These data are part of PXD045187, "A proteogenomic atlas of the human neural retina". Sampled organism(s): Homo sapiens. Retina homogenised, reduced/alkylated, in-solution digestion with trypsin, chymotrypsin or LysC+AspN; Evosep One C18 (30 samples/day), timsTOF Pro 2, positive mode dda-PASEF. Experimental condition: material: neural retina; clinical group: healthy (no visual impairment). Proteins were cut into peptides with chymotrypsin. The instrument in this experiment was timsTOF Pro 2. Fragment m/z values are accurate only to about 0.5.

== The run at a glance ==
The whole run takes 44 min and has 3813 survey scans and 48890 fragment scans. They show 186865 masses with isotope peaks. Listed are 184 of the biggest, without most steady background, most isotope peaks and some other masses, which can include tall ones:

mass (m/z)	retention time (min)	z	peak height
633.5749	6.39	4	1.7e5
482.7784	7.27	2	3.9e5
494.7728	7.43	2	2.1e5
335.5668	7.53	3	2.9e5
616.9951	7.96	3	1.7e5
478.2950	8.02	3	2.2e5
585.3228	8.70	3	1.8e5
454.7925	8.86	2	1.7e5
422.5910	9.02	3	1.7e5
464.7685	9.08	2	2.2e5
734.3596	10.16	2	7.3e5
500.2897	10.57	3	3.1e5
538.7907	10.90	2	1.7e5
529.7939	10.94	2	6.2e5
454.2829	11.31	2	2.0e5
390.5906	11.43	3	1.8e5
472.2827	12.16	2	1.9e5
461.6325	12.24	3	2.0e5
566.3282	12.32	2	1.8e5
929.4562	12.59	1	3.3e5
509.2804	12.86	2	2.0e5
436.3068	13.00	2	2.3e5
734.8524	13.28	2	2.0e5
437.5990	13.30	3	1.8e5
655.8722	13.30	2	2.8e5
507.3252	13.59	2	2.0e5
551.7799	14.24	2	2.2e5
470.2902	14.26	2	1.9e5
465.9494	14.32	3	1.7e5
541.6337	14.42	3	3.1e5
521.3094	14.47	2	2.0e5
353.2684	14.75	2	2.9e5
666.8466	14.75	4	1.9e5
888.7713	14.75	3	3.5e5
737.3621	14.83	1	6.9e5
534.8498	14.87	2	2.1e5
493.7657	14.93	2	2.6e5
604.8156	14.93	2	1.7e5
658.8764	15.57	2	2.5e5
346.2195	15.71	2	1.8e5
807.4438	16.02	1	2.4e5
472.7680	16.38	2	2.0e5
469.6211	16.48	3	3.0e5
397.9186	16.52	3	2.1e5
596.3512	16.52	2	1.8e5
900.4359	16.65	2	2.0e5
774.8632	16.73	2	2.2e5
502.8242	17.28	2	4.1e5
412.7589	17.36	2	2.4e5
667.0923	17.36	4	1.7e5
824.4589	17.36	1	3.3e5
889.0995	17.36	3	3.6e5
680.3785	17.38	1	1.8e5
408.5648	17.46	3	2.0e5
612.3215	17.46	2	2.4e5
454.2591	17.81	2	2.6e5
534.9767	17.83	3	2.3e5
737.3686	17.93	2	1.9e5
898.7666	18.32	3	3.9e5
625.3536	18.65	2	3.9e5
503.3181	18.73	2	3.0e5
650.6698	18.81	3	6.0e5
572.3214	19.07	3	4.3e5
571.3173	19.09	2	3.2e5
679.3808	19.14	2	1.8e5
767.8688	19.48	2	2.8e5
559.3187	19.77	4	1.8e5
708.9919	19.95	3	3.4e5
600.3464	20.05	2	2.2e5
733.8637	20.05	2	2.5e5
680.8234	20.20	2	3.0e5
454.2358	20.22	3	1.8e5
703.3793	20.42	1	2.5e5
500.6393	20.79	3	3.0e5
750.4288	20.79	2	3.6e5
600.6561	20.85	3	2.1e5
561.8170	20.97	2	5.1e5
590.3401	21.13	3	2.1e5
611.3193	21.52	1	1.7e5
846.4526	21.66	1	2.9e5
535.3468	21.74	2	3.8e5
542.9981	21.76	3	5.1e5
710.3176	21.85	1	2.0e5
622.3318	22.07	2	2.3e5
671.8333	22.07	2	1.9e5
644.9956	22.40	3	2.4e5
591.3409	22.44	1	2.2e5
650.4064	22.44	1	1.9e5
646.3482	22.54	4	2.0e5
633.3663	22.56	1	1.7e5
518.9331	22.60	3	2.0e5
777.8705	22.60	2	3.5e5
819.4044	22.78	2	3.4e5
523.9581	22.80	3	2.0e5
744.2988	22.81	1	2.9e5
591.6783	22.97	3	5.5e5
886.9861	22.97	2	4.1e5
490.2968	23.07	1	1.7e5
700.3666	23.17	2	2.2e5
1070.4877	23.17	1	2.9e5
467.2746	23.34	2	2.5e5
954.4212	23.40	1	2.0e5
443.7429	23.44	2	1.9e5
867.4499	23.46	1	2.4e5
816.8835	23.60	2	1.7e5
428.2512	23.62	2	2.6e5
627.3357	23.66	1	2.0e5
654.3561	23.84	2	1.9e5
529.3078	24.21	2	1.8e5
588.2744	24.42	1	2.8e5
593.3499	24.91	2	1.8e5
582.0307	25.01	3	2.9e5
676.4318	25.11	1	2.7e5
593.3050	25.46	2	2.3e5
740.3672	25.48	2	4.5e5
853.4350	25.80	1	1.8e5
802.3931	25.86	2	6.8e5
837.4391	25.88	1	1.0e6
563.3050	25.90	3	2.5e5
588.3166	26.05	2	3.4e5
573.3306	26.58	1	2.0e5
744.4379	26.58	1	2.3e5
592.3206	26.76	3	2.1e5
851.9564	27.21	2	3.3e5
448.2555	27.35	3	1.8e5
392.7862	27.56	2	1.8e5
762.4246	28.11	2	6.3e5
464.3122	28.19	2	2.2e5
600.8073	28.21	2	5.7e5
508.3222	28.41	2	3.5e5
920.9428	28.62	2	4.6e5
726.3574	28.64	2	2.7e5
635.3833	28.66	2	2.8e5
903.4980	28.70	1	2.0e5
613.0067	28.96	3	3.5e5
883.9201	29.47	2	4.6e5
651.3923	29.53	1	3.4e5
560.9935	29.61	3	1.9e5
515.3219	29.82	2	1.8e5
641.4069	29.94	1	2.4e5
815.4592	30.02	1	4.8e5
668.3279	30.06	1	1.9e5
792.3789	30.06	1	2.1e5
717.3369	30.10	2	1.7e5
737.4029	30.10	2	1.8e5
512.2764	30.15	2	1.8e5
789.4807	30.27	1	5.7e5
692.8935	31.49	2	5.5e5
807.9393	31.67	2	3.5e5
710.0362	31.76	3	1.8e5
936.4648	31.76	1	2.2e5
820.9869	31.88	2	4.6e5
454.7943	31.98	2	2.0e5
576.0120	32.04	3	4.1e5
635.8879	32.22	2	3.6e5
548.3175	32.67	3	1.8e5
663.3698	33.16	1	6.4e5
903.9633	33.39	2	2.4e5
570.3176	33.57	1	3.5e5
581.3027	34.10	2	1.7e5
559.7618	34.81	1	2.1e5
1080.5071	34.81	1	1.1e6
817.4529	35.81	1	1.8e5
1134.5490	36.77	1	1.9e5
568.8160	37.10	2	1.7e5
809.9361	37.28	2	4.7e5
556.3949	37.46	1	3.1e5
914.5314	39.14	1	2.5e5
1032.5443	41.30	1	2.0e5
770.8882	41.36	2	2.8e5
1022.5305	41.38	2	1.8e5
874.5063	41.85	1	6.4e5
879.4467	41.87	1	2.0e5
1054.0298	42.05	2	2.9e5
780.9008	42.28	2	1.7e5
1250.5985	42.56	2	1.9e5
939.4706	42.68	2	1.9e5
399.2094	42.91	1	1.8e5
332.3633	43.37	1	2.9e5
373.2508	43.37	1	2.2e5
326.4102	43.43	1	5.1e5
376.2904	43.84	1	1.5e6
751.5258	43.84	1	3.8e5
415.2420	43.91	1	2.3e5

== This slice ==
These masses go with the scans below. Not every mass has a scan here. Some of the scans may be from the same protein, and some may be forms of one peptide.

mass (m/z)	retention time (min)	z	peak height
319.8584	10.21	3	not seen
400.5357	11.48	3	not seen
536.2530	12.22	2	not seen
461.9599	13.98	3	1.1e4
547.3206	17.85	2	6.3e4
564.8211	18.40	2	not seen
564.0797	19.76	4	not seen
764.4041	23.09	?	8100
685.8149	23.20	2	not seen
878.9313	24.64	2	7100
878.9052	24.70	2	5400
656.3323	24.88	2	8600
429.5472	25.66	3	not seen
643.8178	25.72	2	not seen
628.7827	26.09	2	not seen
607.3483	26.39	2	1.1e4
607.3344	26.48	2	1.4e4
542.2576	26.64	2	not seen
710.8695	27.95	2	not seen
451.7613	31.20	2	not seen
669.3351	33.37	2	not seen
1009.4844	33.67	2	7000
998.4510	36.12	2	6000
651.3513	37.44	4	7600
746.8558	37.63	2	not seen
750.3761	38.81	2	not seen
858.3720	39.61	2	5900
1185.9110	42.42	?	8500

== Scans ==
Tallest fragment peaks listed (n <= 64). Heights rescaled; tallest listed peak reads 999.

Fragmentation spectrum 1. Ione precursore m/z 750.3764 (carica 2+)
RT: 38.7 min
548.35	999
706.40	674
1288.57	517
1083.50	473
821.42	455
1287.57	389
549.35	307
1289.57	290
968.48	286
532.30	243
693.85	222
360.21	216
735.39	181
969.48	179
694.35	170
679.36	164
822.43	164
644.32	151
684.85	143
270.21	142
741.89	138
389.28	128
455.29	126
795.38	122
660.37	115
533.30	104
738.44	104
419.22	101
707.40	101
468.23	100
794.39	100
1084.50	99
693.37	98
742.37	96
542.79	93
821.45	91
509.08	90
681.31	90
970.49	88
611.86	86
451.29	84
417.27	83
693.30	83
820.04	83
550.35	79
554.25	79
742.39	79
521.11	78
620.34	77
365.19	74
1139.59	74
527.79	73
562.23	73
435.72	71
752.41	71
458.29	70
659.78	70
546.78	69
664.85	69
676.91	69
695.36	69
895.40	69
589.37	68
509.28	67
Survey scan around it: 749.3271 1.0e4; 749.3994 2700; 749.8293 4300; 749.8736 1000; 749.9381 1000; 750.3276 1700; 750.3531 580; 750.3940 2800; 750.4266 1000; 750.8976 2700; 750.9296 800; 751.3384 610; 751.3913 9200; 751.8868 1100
Peak annotations: b3 = 270.21, a4 = 389.28, b4 = 417.27, y3 = 451.29, b5 = 532.30, b5+i = 533.30, y4 = 548.35, y4+i = 549.35, y11(2+) = 644.32, b6 = 679.36, y12(2+) = 693.85, y6 = 706.40, y6+i = 707.40, b7 = 794.39, y7 = 821.42, y8 = 968.48, y8+i = 969.48, y9 = 1083.50, y9+i = 1084.50, y11 = 1287.57
Assignment: IVGFDFDGTPRLY [firm]

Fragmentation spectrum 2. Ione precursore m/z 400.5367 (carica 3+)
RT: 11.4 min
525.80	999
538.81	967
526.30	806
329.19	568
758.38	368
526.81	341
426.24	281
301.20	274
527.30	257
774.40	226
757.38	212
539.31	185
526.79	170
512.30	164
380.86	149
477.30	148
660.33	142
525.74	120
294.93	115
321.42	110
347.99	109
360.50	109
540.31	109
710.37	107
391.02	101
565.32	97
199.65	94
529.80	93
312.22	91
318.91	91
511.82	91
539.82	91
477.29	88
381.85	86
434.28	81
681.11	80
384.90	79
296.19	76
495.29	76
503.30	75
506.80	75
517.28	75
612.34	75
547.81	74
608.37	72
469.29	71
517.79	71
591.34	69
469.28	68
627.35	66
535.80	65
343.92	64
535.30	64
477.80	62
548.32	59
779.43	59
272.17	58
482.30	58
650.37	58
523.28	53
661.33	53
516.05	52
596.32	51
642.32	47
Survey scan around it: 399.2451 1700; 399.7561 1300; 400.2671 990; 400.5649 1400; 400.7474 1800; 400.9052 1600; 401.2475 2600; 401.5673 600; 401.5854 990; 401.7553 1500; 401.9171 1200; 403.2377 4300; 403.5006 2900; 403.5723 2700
Peak annotations: no ion series assigned
Assignment: none found

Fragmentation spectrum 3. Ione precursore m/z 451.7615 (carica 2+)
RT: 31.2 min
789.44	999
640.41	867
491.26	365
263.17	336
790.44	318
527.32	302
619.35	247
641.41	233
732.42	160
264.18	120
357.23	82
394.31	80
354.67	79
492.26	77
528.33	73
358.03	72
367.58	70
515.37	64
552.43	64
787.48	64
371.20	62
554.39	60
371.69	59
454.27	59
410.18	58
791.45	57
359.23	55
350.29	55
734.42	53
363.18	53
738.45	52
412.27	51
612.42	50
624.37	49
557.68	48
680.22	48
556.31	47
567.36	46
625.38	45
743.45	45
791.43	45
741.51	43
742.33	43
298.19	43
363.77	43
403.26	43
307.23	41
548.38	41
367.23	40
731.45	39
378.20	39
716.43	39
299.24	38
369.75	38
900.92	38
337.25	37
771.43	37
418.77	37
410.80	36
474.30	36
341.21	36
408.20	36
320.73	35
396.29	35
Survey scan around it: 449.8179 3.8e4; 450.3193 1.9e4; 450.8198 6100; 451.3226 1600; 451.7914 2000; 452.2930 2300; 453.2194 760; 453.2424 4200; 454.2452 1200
Peak annotations: y2 = 263.17, b4 = 412.27, y4 = 491.26, y5 = 619.35, b6 = 640.41, b6+i = 641.41, y6 = 732.42, y7 = 789.44, y7+i = 790.44
Assignment: IGLKPMPF [firm]

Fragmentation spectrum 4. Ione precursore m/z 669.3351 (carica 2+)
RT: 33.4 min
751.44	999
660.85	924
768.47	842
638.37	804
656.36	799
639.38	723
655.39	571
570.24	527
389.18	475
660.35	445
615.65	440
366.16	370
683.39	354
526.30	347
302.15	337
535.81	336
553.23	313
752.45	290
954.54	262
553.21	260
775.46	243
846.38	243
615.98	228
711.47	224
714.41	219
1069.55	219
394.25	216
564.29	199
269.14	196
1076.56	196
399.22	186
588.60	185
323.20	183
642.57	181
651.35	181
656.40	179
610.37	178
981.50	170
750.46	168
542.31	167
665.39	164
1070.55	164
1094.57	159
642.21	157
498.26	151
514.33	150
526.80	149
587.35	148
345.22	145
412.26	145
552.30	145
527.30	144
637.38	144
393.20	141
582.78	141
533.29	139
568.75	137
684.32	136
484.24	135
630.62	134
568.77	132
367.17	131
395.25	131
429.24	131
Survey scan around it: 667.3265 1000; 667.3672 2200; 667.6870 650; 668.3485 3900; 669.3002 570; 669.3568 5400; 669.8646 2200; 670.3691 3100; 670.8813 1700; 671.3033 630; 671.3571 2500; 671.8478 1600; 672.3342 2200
Peak annotations: y2 = 269.14, y3-H2O = 366.16, y3-H2O+i = 367.17, b4-NH3 = 412.26, b4 = 429.24, a5 = 514.33, b5 = 542.31, y4 = 570.24, b6-H2O = 637.38, b6-NH3 = 638.37, b6 = 655.39, parent-H2O(2+) = 660.35, y5 = 683.39, y5+i = 684.32, b7-H2O = 750.46, b7-NH3 = 751.44, b7-NH3+i = 752.45, b7 = 768.47, b8 = 954.54, b9 = 1069.55, b9+i = 1070.55, y9-H2O = 1076.56, y9 = 1094.57
Assignment: QDGKLIIWDSY [firm]

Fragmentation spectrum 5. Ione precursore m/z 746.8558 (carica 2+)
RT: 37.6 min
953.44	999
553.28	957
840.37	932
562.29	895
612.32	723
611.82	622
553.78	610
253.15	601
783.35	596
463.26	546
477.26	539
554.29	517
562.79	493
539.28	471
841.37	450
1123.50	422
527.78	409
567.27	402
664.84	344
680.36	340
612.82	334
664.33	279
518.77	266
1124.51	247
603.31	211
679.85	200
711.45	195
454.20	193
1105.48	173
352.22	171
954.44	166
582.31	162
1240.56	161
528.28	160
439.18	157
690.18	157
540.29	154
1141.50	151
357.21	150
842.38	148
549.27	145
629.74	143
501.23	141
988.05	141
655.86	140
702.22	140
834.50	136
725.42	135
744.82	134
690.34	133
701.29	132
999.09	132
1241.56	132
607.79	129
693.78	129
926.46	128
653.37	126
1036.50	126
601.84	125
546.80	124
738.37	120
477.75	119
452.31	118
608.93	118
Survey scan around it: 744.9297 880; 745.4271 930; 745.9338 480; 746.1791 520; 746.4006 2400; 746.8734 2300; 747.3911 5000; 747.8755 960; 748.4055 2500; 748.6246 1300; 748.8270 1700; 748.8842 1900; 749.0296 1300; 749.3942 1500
Peak annotations: y2 = 253.15, y3 = 352.22, y4 = 439.18, b4 = 454.20, b9(2+) = 477.26, b10(2+) = 527.78, a5 = 539.28, y5 = 540.29, b5-H2O = 549.27, b5 = 567.27, y6 = 653.37, b13(2+) = 664.33, b6 = 680.36, b7 = 783.35, b8 = 840.37, b8+i = 841.37, y9 = 926.46, b9 = 953.44, b9+i = 954.44, b10-H2O = 1036.50, b11-H2O = 1123.50, b11 = 1141.50, b12 = 1240.56, b12+i = 1241.56
Assignment: SHDNIICGITSVSF [firm]

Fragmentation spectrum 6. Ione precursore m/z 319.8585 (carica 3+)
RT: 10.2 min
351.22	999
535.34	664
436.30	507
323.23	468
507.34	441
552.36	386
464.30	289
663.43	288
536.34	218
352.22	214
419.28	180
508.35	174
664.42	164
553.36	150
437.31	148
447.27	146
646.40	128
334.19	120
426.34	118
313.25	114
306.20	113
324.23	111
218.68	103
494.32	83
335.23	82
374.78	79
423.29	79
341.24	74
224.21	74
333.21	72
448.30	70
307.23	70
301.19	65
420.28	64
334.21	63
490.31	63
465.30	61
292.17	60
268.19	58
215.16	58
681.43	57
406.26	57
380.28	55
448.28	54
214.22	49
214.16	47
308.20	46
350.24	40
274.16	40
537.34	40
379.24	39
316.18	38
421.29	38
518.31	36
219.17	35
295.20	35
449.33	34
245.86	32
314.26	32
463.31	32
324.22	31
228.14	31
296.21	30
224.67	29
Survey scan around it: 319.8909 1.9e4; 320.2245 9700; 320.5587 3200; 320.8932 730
Peak annotations: b2 = 214.22, y2 = 295.20, a3 = 323.23, b3-H2O = 333.21, b3-NH3 = 334.19, b3 = 351.22, b3+i = 352.22, y3 = 423.29, b4-NH3 = 447.27, b4-NH3+i = 448.28, b4 = 464.30, b4+i = 465.30, y4 = 494.32, b5 = 535.34, b5+i = 536.34, b6-NH3 = 646.40, b6 = 663.43, b6+i = 664.42
Assignment: RGHLAKIY [firm]

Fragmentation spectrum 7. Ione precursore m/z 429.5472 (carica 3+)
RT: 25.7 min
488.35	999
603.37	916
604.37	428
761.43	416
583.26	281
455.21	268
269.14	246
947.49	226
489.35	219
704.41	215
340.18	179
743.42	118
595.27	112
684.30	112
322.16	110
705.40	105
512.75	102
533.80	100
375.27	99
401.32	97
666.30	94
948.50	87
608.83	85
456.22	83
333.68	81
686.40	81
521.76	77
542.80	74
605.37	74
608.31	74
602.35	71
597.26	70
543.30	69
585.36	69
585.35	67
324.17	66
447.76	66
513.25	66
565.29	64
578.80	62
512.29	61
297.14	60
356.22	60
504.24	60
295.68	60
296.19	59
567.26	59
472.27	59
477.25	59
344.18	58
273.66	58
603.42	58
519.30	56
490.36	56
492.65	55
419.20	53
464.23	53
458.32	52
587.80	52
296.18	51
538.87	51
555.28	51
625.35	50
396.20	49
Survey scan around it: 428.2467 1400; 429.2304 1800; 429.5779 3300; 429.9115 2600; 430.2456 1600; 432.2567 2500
Peak annotations: b3-H2O = 322.16, b6-H2O(2+) = 333.68, b3 = 340.18, y3 = 401.32, y4 = 488.35, y4+i = 489.35, b9-H2O(2+) = 512.75, b9(2+) = 521.76, y9-H2O(2+) = 533.80, y9(2+) = 542.80, b5-H2O = 565.29, b5 = 583.26, y5-H2O = 585.36, y5 = 603.37, y10(2+) = 608.31, b6-H2O = 666.30, b6 = 684.30, y6-H2O = 686.40, y6 = 704.41, y6+i = 705.40, y7-H2O = 743.42, y7 = 761.43, y8 = 947.49, y8+i = 948.50
Assignment: AMHWGTDSRLL [firm]

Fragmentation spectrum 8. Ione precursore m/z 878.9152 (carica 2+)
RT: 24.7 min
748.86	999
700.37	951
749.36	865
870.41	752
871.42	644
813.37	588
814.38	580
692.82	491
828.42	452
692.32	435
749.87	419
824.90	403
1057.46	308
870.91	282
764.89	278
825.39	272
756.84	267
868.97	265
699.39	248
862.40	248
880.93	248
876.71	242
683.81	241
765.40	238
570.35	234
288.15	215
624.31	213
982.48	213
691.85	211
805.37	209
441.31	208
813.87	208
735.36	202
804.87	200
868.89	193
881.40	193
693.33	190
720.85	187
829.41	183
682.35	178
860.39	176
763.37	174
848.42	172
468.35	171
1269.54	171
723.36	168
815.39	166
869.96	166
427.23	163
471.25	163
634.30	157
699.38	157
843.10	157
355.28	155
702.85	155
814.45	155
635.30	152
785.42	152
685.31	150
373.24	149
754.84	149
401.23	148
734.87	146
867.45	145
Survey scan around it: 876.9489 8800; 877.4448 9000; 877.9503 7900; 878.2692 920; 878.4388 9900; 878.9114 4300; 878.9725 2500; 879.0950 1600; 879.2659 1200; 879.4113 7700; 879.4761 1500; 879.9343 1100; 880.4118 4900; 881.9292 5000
Peak annotations: b4 = 441.31, y4-NH3 = 471.25, b5 = 570.35, b6-NH3 or y6-H2O = 682.35, b13(2+) = 692.32, b6 = 699.39, y6 = 700.37, b14(2+) = 748.86, b15(2+) = 813.37, y7 = 815.39, b7 = 828.42, b7+i = 829.41, b8-H2O = 867.45, b10 = 1057.46, b12 = 1269.54
Assignment: KQAIEEEGGDPDNIEL [firm]

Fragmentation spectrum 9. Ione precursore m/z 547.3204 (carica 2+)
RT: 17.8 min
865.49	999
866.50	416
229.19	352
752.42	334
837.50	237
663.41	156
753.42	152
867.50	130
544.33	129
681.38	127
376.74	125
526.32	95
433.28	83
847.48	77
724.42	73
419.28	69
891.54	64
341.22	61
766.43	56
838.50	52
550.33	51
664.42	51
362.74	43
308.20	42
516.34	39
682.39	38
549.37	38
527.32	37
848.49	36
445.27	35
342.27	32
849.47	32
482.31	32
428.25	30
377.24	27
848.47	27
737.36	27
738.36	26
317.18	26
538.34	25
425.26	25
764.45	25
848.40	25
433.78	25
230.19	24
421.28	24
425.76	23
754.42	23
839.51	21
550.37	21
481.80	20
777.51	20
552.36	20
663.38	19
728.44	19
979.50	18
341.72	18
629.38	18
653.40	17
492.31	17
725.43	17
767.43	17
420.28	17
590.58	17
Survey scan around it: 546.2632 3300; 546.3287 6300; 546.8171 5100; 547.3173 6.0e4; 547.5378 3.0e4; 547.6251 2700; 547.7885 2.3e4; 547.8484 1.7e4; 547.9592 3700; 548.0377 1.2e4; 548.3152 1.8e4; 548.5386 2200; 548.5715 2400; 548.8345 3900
Peak annotations: y2 = 229.19, b3 = 317.18, y3 = 342.27, b7(2+) = 376.74, b4-NH3 = 428.25, b8(2+) = 433.28, b4 = 445.27, a5 = 516.34, b5-H2O = 526.32, parent-H2O(2+) = 538.34, b5 = 544.33, y5 = 550.33, b6-H2O = 663.41, b6 = 681.38, b6+i = 682.39, a7 = 724.42, b7 = 752.42, b7+i = 753.42, y7 = 777.51, a8 = 837.50, b8-H2O = 847.48, b8 = 865.49, b8+i = 866.50, y8 = 891.54
Assignment: TTNKVHAIPL [firm]

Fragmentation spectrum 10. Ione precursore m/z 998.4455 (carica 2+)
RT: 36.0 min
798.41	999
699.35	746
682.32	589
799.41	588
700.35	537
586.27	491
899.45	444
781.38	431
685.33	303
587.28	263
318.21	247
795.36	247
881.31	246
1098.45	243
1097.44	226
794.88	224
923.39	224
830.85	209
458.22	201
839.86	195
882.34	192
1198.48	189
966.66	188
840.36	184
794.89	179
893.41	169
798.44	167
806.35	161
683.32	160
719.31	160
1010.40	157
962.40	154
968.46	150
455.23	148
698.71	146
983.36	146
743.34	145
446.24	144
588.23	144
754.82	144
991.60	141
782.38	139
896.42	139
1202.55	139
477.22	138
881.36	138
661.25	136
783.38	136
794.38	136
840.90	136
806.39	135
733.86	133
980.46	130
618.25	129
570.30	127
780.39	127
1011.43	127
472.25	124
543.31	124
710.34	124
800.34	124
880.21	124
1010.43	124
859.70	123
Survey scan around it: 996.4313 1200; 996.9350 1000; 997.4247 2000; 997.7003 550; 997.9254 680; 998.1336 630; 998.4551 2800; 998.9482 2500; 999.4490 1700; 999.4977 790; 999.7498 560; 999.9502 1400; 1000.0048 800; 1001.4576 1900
Peak annotations: y2 = 318.21, b4 = 458.22, b5 = 586.27, b6-NH3 = 682.32, b6-NH3+i = 683.32, b6 = 699.35, b7-H2O = 780.39, b7-NH3 = 781.38, b7-NH3+i = 782.38, b7 = 798.41, b8-H2O = 881.36, b8 = 899.45, y8 = 923.39, b9-H2O = 968.46, y9 = 1010.40, y10 = 1097.44, y11 = 1198.48
Assignment: LDDNQIVTSSGDTTC[Carbamidomethyl]ALW [good]

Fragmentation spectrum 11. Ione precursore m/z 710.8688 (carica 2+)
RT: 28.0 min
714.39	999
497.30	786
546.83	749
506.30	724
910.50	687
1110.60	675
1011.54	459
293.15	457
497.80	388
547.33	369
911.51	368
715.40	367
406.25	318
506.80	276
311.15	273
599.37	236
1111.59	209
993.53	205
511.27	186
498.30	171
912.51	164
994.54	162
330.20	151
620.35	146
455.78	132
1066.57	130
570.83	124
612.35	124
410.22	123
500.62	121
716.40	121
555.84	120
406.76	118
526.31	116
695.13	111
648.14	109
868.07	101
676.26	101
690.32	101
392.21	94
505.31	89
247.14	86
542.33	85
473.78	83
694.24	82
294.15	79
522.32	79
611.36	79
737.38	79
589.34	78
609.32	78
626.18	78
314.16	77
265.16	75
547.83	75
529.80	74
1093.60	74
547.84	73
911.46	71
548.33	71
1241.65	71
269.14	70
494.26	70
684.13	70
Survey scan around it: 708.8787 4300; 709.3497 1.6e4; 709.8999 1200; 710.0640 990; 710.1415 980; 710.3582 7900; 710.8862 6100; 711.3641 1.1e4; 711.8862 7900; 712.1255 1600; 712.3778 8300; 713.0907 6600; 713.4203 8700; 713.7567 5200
Peak annotations: y2-H2O = 293.15, y2 = 311.15, y3-H2O = 392.21, b7(2+) = 406.25, y3 = 410.22, b8(2+) = 455.78, y4-NH3 = 494.26, b9(2+) = 506.30, y4 = 511.27, b10(2+) = 555.84, b5 = 599.37, b11(2+) = 620.35, b6 = 714.39, b6+i = 715.40, b8 = 910.50, b8+i = 911.46, b9-H2O = 993.53, b9 = 1011.54, b10-NH3 = 1093.60, b10 = 1110.60, b10+i = 1111.59
Assignment: RLTVEDPVTVEY [firm]

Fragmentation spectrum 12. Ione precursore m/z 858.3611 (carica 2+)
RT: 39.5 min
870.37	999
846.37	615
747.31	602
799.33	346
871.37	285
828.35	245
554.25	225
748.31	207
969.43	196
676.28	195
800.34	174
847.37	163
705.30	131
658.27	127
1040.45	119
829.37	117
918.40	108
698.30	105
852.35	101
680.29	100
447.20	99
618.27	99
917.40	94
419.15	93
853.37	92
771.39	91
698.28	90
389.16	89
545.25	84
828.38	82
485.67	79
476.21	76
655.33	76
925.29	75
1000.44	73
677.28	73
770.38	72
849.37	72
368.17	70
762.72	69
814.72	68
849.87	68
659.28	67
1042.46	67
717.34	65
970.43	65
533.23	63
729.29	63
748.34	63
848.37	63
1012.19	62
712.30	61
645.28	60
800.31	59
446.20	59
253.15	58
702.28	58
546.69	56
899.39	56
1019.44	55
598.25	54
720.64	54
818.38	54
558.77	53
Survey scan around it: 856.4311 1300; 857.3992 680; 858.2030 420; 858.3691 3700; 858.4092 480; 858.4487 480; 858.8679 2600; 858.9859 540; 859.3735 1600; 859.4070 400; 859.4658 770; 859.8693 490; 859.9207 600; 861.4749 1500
Peak annotations: y2 = 253.15, y3 = 368.17, b6 = 545.25, y4 = 554.25, b7-H2O = 658.27, b7 = 676.28, b7+i = 677.28, y6-H2O = 680.29, y6 = 698.30, b8-H2O = 729.29, b8 = 747.31, b8+i = 748.31, y7 = 799.33, y7+i = 800.31, a9 = 818.38, b9-H2O = 828.35, b9 = 846.37, b9+i = 847.37, parent-H2O(2+) = 849.37, y8-H2O = 852.35, y8 = 870.37, y8+i = 871.37, b10-H2O = 899.39, b10 = 917.40, y9 = 969.43, y9+i = 970.43, b11-H2O = 1000.44, y10 = 1040.45
Assignment: GVTDDGMAVATGSWDSF [firm]

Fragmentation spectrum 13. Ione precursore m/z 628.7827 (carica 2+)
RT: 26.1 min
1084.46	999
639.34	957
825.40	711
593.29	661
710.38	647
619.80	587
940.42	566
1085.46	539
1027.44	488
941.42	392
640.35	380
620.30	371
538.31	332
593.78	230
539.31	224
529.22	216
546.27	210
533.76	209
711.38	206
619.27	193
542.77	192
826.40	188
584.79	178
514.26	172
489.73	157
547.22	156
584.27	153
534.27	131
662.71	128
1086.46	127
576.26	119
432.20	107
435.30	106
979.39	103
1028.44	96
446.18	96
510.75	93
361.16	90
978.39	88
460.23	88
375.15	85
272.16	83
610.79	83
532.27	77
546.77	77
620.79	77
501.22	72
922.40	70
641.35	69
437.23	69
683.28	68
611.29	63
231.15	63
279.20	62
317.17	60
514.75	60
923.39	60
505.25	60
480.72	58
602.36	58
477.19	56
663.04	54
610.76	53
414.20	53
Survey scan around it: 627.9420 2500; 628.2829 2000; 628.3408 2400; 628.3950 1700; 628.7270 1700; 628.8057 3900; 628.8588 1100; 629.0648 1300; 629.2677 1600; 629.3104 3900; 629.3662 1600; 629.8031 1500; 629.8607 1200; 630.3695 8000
Peak annotations: y2 = 279.20, b4 = 317.17, b5-H2O = 414.20, b5 = 432.20, y3 = 435.30, b10(2+) = 489.73, y9-H2O(2+) = 505.25, y9(2+) = 514.26, b6-H2O = 529.22, y10-H2O(2+) = 533.76, y4 = 538.31, y10(2+) = 542.77, b11(2+) = 546.27, b6 = 547.22, y11-H2O(2+) = 584.27, y11(2+) = 593.29, parent-H2O(2+) = 619.80, y5 = 639.34, y5+i = 640.35, y6 = 710.38, y6+i = 711.38, y7 = 825.40, y7+i = 826.40, y8-H2O = 922.40, y8 = 940.42, y8+i = 941.42, b10 = 978.39, y9 = 1027.44, y9+i = 1028.44, y10 = 1084.46, y10+i = 1085.46
Assignment: ATGSDDATCRLF [firm]

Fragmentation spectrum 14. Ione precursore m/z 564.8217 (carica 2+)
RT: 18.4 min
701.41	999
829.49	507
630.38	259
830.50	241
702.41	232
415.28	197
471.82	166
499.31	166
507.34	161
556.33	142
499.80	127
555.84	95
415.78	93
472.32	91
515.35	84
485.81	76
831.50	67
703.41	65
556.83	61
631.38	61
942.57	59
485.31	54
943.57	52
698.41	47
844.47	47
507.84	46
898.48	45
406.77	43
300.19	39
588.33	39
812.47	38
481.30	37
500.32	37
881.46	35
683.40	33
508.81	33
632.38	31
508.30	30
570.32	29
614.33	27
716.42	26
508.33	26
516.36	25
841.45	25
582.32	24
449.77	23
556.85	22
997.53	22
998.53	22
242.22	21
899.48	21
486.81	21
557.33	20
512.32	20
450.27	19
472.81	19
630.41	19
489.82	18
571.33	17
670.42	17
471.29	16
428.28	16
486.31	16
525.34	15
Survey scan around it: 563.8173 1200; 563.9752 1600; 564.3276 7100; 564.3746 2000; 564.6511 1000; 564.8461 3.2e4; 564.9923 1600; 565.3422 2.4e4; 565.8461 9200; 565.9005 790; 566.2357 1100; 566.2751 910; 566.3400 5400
Peak annotations: b3 = 300.19, y8(2+) = 415.28, b4 = 428.28, y9(2+) = 471.82, b5-H2O = 481.30, b5 = 499.31, y10(2+) = 507.34, y5 = 515.35, y5+i = 516.36, parent-H2O(2+) = 555.84, b6 = 614.33, y6 = 630.38, y7-H2O = 683.40, y7 = 701.41, y7+i = 702.41, y8-NH3 = 812.47, y8 = 829.49, y8+i = 830.50, b8 = 841.45, b9-NH3 = 881.46, b9 = 898.48, b9+i = 899.48, y9 = 942.57, b10 = 997.53
Assignment: DALKADRAGVL [firm]

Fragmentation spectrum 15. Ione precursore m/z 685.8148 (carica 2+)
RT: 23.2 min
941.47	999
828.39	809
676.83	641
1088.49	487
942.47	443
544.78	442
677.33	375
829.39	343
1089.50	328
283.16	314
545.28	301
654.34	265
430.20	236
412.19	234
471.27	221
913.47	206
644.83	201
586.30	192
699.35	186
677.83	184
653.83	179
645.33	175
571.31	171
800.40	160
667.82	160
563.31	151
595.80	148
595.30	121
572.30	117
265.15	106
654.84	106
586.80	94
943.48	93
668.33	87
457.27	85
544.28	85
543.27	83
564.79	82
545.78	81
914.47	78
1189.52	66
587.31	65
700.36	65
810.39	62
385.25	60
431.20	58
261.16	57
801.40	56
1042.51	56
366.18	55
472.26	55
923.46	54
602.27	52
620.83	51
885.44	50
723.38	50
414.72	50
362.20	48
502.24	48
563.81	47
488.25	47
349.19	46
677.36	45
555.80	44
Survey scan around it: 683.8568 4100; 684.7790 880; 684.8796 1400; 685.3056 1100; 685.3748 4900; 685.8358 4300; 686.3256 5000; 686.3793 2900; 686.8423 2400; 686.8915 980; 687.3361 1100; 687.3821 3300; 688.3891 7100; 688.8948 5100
Peak annotations: y2-H2O = 265.15, y2 = 283.16, b3 = 385.25, y3-H2O = 412.19, b7(2+) = 414.72, y3 = 430.20, y3+i = 431.20, b8(2+) = 471.27, y4 = 543.27, b9(2+) = 544.78, b5 = 571.31, b10(2+) = 595.30, y5-H2O = 654.34, parent-H2O(2+) = 676.83, b6 = 699.35, b6+i = 700.36, y6 = 800.40, y6+i = 801.40, b7-H2O = 810.39, b7 = 828.39, b7+i = 829.39, a8 = 913.47, b8-H2O = 923.46, b8 = 941.47, b8+i = 942.47, b9 = 1088.49, b9+i = 1089.50, b10 = 1189.52
Assignment: DLRADQELM[Oxidation]TY [firm]

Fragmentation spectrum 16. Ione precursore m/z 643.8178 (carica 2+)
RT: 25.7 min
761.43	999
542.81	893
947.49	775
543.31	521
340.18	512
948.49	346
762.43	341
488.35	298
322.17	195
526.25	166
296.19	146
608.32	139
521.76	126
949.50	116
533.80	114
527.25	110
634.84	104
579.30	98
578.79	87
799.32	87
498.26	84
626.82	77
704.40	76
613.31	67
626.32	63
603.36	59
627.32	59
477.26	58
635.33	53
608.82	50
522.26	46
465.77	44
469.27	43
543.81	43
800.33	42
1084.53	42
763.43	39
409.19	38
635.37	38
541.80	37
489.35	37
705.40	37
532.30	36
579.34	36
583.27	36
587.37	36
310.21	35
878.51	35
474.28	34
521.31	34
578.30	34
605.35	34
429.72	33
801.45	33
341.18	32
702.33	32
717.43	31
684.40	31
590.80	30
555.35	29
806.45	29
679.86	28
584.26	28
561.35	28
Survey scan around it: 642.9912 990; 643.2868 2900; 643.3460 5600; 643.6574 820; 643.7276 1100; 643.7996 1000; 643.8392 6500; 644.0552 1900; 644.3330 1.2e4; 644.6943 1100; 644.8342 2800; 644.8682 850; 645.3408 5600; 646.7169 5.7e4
Same neutral mass as scan 7, in a different charge state and at about the same time. The peaks in common include that scan's b9(2+), y4, y5, y6, y7, y8, y9(2+) and y10(2+).
Peak annotations: b3-H2O = 322.17, b3 = 340.18, y8(2+) = 474.28, y4 = 488.35, y4+i = 489.35, a4 = 498.26, b9(2+) = 521.76, b4 = 526.25, y9-H2O(2+) = 533.80, y9(2+) = 542.81, b5 = 583.27, y5 = 603.36, y10(2+) = 608.32, parent-H2O(2+) = 634.84, b6 = 684.40, y6 = 704.40, y6+i = 705.40, y7 = 761.43, y7+i = 762.43, b7 = 799.32, b7+i = 800.33, y8 = 947.49, y8+i = 948.49, y9 = 1084.53
Assignment: AMHWGTDSRLL [firm]

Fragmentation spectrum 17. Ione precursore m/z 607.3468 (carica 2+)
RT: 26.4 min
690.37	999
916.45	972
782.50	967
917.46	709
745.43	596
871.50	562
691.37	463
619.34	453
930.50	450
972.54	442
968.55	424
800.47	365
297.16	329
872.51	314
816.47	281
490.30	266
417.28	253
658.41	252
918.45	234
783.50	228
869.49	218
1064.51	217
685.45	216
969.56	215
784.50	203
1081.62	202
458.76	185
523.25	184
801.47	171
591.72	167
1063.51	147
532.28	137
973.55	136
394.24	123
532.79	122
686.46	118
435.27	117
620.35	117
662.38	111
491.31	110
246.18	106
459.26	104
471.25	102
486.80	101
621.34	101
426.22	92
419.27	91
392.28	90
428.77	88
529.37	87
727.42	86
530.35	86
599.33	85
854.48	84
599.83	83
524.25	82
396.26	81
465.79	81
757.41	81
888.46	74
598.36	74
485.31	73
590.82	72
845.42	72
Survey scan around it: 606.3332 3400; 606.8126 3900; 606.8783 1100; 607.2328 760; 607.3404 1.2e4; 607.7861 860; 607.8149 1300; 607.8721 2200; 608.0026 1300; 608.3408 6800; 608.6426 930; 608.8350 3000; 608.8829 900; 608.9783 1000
Peak annotations: y2 = 246.18, b5-H2O = 396.26, y9(2+) = 486.80, b6 = 529.37, parent-H2O(2+) = 598.36, y6 = 685.45, y6+i = 686.46, y7 = 800.47, y7+i = 801.47, y8-NH3 = 854.48, b9 = 869.49, y8 = 871.50, y8+i = 872.51, b10 = 968.55, b10+i = 969.56, y9 = 972.54, y9+i = 973.55, b11-NH3 = 1064.51, b11 = 1081.62
Assignment: AGLTADARIVIN [firm]

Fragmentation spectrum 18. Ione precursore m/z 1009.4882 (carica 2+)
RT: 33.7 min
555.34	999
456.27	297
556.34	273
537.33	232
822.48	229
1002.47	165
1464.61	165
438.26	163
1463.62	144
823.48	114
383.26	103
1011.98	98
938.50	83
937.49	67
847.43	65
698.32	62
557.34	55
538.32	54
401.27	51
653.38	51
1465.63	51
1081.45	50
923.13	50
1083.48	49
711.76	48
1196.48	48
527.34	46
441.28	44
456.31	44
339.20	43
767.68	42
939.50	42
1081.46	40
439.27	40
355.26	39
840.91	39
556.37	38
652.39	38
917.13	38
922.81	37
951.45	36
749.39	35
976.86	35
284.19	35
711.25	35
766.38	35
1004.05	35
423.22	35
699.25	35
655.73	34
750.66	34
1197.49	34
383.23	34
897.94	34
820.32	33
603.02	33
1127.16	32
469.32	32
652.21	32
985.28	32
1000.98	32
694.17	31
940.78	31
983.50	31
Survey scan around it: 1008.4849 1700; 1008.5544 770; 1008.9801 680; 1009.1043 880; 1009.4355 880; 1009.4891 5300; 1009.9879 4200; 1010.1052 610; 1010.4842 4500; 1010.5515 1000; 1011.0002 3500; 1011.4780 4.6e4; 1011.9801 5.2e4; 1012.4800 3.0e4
Peak annotations: b4-H2O = 339.20, y3 = 423.22, b5-H2O = 438.26, b5 = 456.27, a6 = 527.34, b6-H2O = 537.33, b6 = 555.34, b6+i = 556.34, b7 = 652.39, y6 = 698.32, y6+i = 699.25, b9 = 822.48, b9+i = 823.48, b10 = 937.49, y10 = 1081.45, y11 = 1196.48, y11+i = 1197.49, y14 = 1463.62, y14+i = 1464.61
Assignment: ATPSVVPGLDPGTQTSSQEF [good]

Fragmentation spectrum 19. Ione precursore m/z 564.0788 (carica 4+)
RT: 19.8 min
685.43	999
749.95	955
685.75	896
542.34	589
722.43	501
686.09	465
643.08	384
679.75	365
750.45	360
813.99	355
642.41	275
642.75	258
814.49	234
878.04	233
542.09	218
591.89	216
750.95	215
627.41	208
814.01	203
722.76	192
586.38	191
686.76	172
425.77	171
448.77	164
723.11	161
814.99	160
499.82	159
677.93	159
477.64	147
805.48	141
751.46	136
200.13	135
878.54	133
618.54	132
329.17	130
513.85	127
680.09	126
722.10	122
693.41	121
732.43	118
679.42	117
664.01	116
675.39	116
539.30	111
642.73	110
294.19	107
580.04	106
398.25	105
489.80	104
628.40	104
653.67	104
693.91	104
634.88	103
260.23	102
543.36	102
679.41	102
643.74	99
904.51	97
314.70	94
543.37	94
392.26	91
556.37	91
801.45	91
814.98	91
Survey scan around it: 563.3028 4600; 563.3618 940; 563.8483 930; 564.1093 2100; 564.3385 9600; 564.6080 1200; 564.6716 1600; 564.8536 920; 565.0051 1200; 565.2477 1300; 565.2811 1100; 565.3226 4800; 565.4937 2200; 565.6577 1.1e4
Peak annotations: b2 = 200.13, b3 = 329.17, y10(2+) = 542.34, y11(2+) = 591.89, b6 or y12(2+) = 627.41, b14(2+) = 664.01, y13(2+) = 677.93, y20(3+) = 685.43, y15(2+) = 749.95, y16(2+) = 813.99, y17(2+) = 878.04
Assignment: AQEAVKKGSTAVGVRGRDIVVL [firm]

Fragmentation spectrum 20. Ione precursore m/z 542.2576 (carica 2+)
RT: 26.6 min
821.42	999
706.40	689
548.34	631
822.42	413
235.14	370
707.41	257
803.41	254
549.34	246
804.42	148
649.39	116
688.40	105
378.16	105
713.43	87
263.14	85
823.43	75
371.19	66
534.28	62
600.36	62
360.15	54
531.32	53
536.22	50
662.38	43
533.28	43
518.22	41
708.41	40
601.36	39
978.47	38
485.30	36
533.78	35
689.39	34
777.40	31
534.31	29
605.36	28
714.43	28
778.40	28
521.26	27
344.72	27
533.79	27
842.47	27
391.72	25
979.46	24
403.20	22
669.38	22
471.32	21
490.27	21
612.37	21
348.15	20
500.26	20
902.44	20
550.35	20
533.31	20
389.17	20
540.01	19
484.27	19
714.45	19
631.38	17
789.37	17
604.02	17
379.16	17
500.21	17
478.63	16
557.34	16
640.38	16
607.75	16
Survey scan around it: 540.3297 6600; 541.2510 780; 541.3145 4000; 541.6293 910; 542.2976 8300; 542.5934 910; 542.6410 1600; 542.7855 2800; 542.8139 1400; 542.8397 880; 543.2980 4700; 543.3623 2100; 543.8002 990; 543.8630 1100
Relative to scan 1, the neutral mass is about 416.24 Da lighter. Shared peaks include that scan's y4, y6 and y7. Shifted by that mass: that scan's b6 to 263.14 (b2 here), b7 to 378.16 (b3 here).
Peak annotations: a2 = 235.14, b2 = 263.14, b3-H2O = 360.15, b3 = 378.16, b3+i = 379.16, b5-H2O = 518.22, y4-NH3 = 531.32, parent-H2O(2+) = 533.28, b5 = 536.22, y4 = 548.34, y4+i = 549.34, y5-H2O = 631.38, y5 = 649.39, y6-H2O = 688.40, y6 = 706.40, y6+i = 707.41, b7 = 789.37, y7-H2O = 803.41, y7 = 821.42, y7+i = 822.42, b8 = 902.44
Assignment: DFDGTPRLY [firm]

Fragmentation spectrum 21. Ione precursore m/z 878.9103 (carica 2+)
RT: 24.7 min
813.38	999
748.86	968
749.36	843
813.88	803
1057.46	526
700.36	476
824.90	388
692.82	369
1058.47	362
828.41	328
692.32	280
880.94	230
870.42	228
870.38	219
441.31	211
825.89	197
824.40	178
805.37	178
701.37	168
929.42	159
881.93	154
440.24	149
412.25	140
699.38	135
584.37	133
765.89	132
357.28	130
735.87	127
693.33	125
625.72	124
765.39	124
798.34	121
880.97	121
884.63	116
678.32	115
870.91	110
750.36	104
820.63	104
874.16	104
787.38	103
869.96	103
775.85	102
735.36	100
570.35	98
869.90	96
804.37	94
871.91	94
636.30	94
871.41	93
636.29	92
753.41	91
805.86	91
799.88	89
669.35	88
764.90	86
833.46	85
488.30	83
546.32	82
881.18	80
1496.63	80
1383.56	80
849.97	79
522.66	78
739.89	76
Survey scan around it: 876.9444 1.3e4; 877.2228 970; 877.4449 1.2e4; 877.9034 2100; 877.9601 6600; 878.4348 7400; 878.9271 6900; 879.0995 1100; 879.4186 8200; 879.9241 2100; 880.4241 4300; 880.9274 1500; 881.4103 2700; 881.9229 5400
Same precursor as scan 8 and at about the same time. The peaks in common include scan 8's b5, b6, b7, b10, b13(2+), b14(2+), b15(2+) and y6.
Peak annotations: b4 = 441.31, y4 = 488.30, b5 = 570.35, b13(2+) = 692.32, b6 = 699.38, y6 = 700.36, y6+i = 701.37, b14-H2O(2+) = 739.89, b14(2+) = 748.86, y7-NH3 = 798.34, b15(2+) = 813.38, b7 = 828.41, parent-H2O(2+) = 869.96, y9 = 929.42, b10 = 1057.46, y10 = 1058.47, b13 = 1383.56, b14 = 1496.63
Assignment: KQAIEEEGGDPDNIEL [firm]

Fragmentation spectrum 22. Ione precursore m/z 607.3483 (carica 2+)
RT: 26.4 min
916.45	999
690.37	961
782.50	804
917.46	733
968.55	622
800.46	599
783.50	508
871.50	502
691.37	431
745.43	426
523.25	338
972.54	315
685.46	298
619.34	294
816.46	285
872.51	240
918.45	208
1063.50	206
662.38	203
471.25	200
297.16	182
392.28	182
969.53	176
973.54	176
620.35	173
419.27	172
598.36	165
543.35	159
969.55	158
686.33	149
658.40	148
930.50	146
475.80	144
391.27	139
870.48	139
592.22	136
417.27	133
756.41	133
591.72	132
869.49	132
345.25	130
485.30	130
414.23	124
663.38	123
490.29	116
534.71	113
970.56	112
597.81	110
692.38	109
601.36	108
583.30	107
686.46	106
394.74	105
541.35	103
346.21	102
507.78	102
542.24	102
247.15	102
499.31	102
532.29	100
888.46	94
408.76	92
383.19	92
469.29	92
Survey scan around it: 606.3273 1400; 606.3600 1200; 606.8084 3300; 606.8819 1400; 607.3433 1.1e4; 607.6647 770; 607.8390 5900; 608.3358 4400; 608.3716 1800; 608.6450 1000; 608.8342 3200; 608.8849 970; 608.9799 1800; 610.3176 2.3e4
Same precursor as scan 17 and at about the same time. The peaks in common include that scan's b9, b10, y6, y7, y8 and y9.
Peak annotations: y3 = 345.25, b5 = 414.23, y10(2+) = 543.35, parent-H2O(2+) = 598.36, y6 = 685.46, y6+i = 686.33, b8 = 756.41, y7 = 800.46, b9 = 869.49, y8 = 871.50, y8+i = 872.51, b10 = 968.55, b10+i = 969.53, y9 = 972.54, y9+i = 973.54
Assignment: AGLTADARIVIN [firm]

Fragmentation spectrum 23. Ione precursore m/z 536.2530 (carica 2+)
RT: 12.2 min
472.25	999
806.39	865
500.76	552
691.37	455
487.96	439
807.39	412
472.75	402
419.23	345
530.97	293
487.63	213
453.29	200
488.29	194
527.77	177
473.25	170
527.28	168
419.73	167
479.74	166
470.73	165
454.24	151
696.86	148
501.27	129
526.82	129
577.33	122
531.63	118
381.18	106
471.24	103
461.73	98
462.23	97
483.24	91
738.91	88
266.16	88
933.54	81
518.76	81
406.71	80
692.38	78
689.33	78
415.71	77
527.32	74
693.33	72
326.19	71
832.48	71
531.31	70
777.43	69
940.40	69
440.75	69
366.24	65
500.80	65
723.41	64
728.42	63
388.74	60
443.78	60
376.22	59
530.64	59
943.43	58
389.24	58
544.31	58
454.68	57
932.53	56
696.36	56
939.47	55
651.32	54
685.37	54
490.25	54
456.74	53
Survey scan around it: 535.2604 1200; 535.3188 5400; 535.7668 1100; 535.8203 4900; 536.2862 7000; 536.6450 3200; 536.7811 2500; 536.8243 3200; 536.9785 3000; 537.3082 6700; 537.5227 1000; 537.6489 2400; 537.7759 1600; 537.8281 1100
Peak annotations: b3 = 266.16, b4 = 381.18, b8(2+) = 419.23, b9(2+) = 470.73, y8(2+) = 472.25, y9(2+) = 500.76, parent-H2O(2+) = 527.28, y5 = 577.33, b6 = 651.32, y6 = 691.37, y6+i = 692.38, y7 = 806.39, y7+i = 807.39, b9 = 940.40, y8 = 943.43
Assignment: AGHDNRVSCL [firm]

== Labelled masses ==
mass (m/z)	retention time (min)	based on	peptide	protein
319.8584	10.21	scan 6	RGHLAKIY	GNB1 (or a close relative)
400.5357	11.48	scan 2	no label	-
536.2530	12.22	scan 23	AGHDNRVSCL	GNB1 (or a close relative)
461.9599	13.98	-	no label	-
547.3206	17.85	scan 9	TTNKVHAIPL	GNB1 (or a close relative)
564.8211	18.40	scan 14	DALKADRAGVL	GNB1
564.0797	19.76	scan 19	AQEAVKKGSTAVGVRGRDIVVL	PSMA7
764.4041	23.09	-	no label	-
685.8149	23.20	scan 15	DLRADQELM[Oxidation]TY	GNB1
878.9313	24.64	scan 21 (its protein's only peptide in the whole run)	KQAIEEEGGDPDNIEL	SLTM (rests on one peptide)
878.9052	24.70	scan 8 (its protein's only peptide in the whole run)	KQAIEEEGGDPDNIEL	SLTM (rests on one peptide)
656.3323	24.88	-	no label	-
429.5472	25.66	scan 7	AMHWGTDSRLL	GNB1 (or a close relative)
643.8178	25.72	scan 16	AMHWGTDSRLL	GNB1 (or a close relative)
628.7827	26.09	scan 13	ATGSDDATCRLF	GNB1 (or a close relative)
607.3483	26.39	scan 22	AGLTADARIVIN	PSMA7
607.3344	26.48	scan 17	AGLTADARIVIN	PSMA7
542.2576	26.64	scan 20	DFDGTPRLY	PSMA7
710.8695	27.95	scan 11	RLTVEDPVTVEY	PSMA7
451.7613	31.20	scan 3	IGLKPMPF	PCBP4
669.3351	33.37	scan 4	QDGKLIIWDSY	GNB1 (or a close relative)
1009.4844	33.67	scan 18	ATPSVVPGLDPGTQTSSQEF	PCBP4
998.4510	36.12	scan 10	LDDNQIVTSSGDTTC[Carbamidomethyl]ALW	GNB1
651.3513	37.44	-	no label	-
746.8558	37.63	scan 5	SHDNIICGITSVSF	GNB1
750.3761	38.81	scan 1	IVGFDFDGTPRLY	PSMA7
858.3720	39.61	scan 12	GVTDDGMAVATGSWDSF	GNB1 (or a close relative)
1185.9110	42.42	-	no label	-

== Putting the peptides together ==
- Scans 1, 11, 17, 19, 20 and 22: 5 peptides of Proteasome subunit alpha type-7 (PSMA7, O14818). These scans cover residues 22-43, 74-85, 95-106 and 133-145 of its 248 residues.
- Scans 3 and 18: 2 peptides of Poly(rC)-binding protein 4 (PCBP4, P57723). These scans cover residues 227-246 and 358-365 of its 403 residues.
- Scans 4, 5, 6, 7, 9, 10, 12, 13, 14, 15, 16 and 23: 11 peptides of Guanine nucleotide-binding protein G(I)/G(S)/G(T) subunit beta-1 (GNB1, P62873). These scans cover residues 52-70, 75-95, 152-169, 242-278 and 298-335 of its 340 residues. 7 of the peptides could also come from a close relative.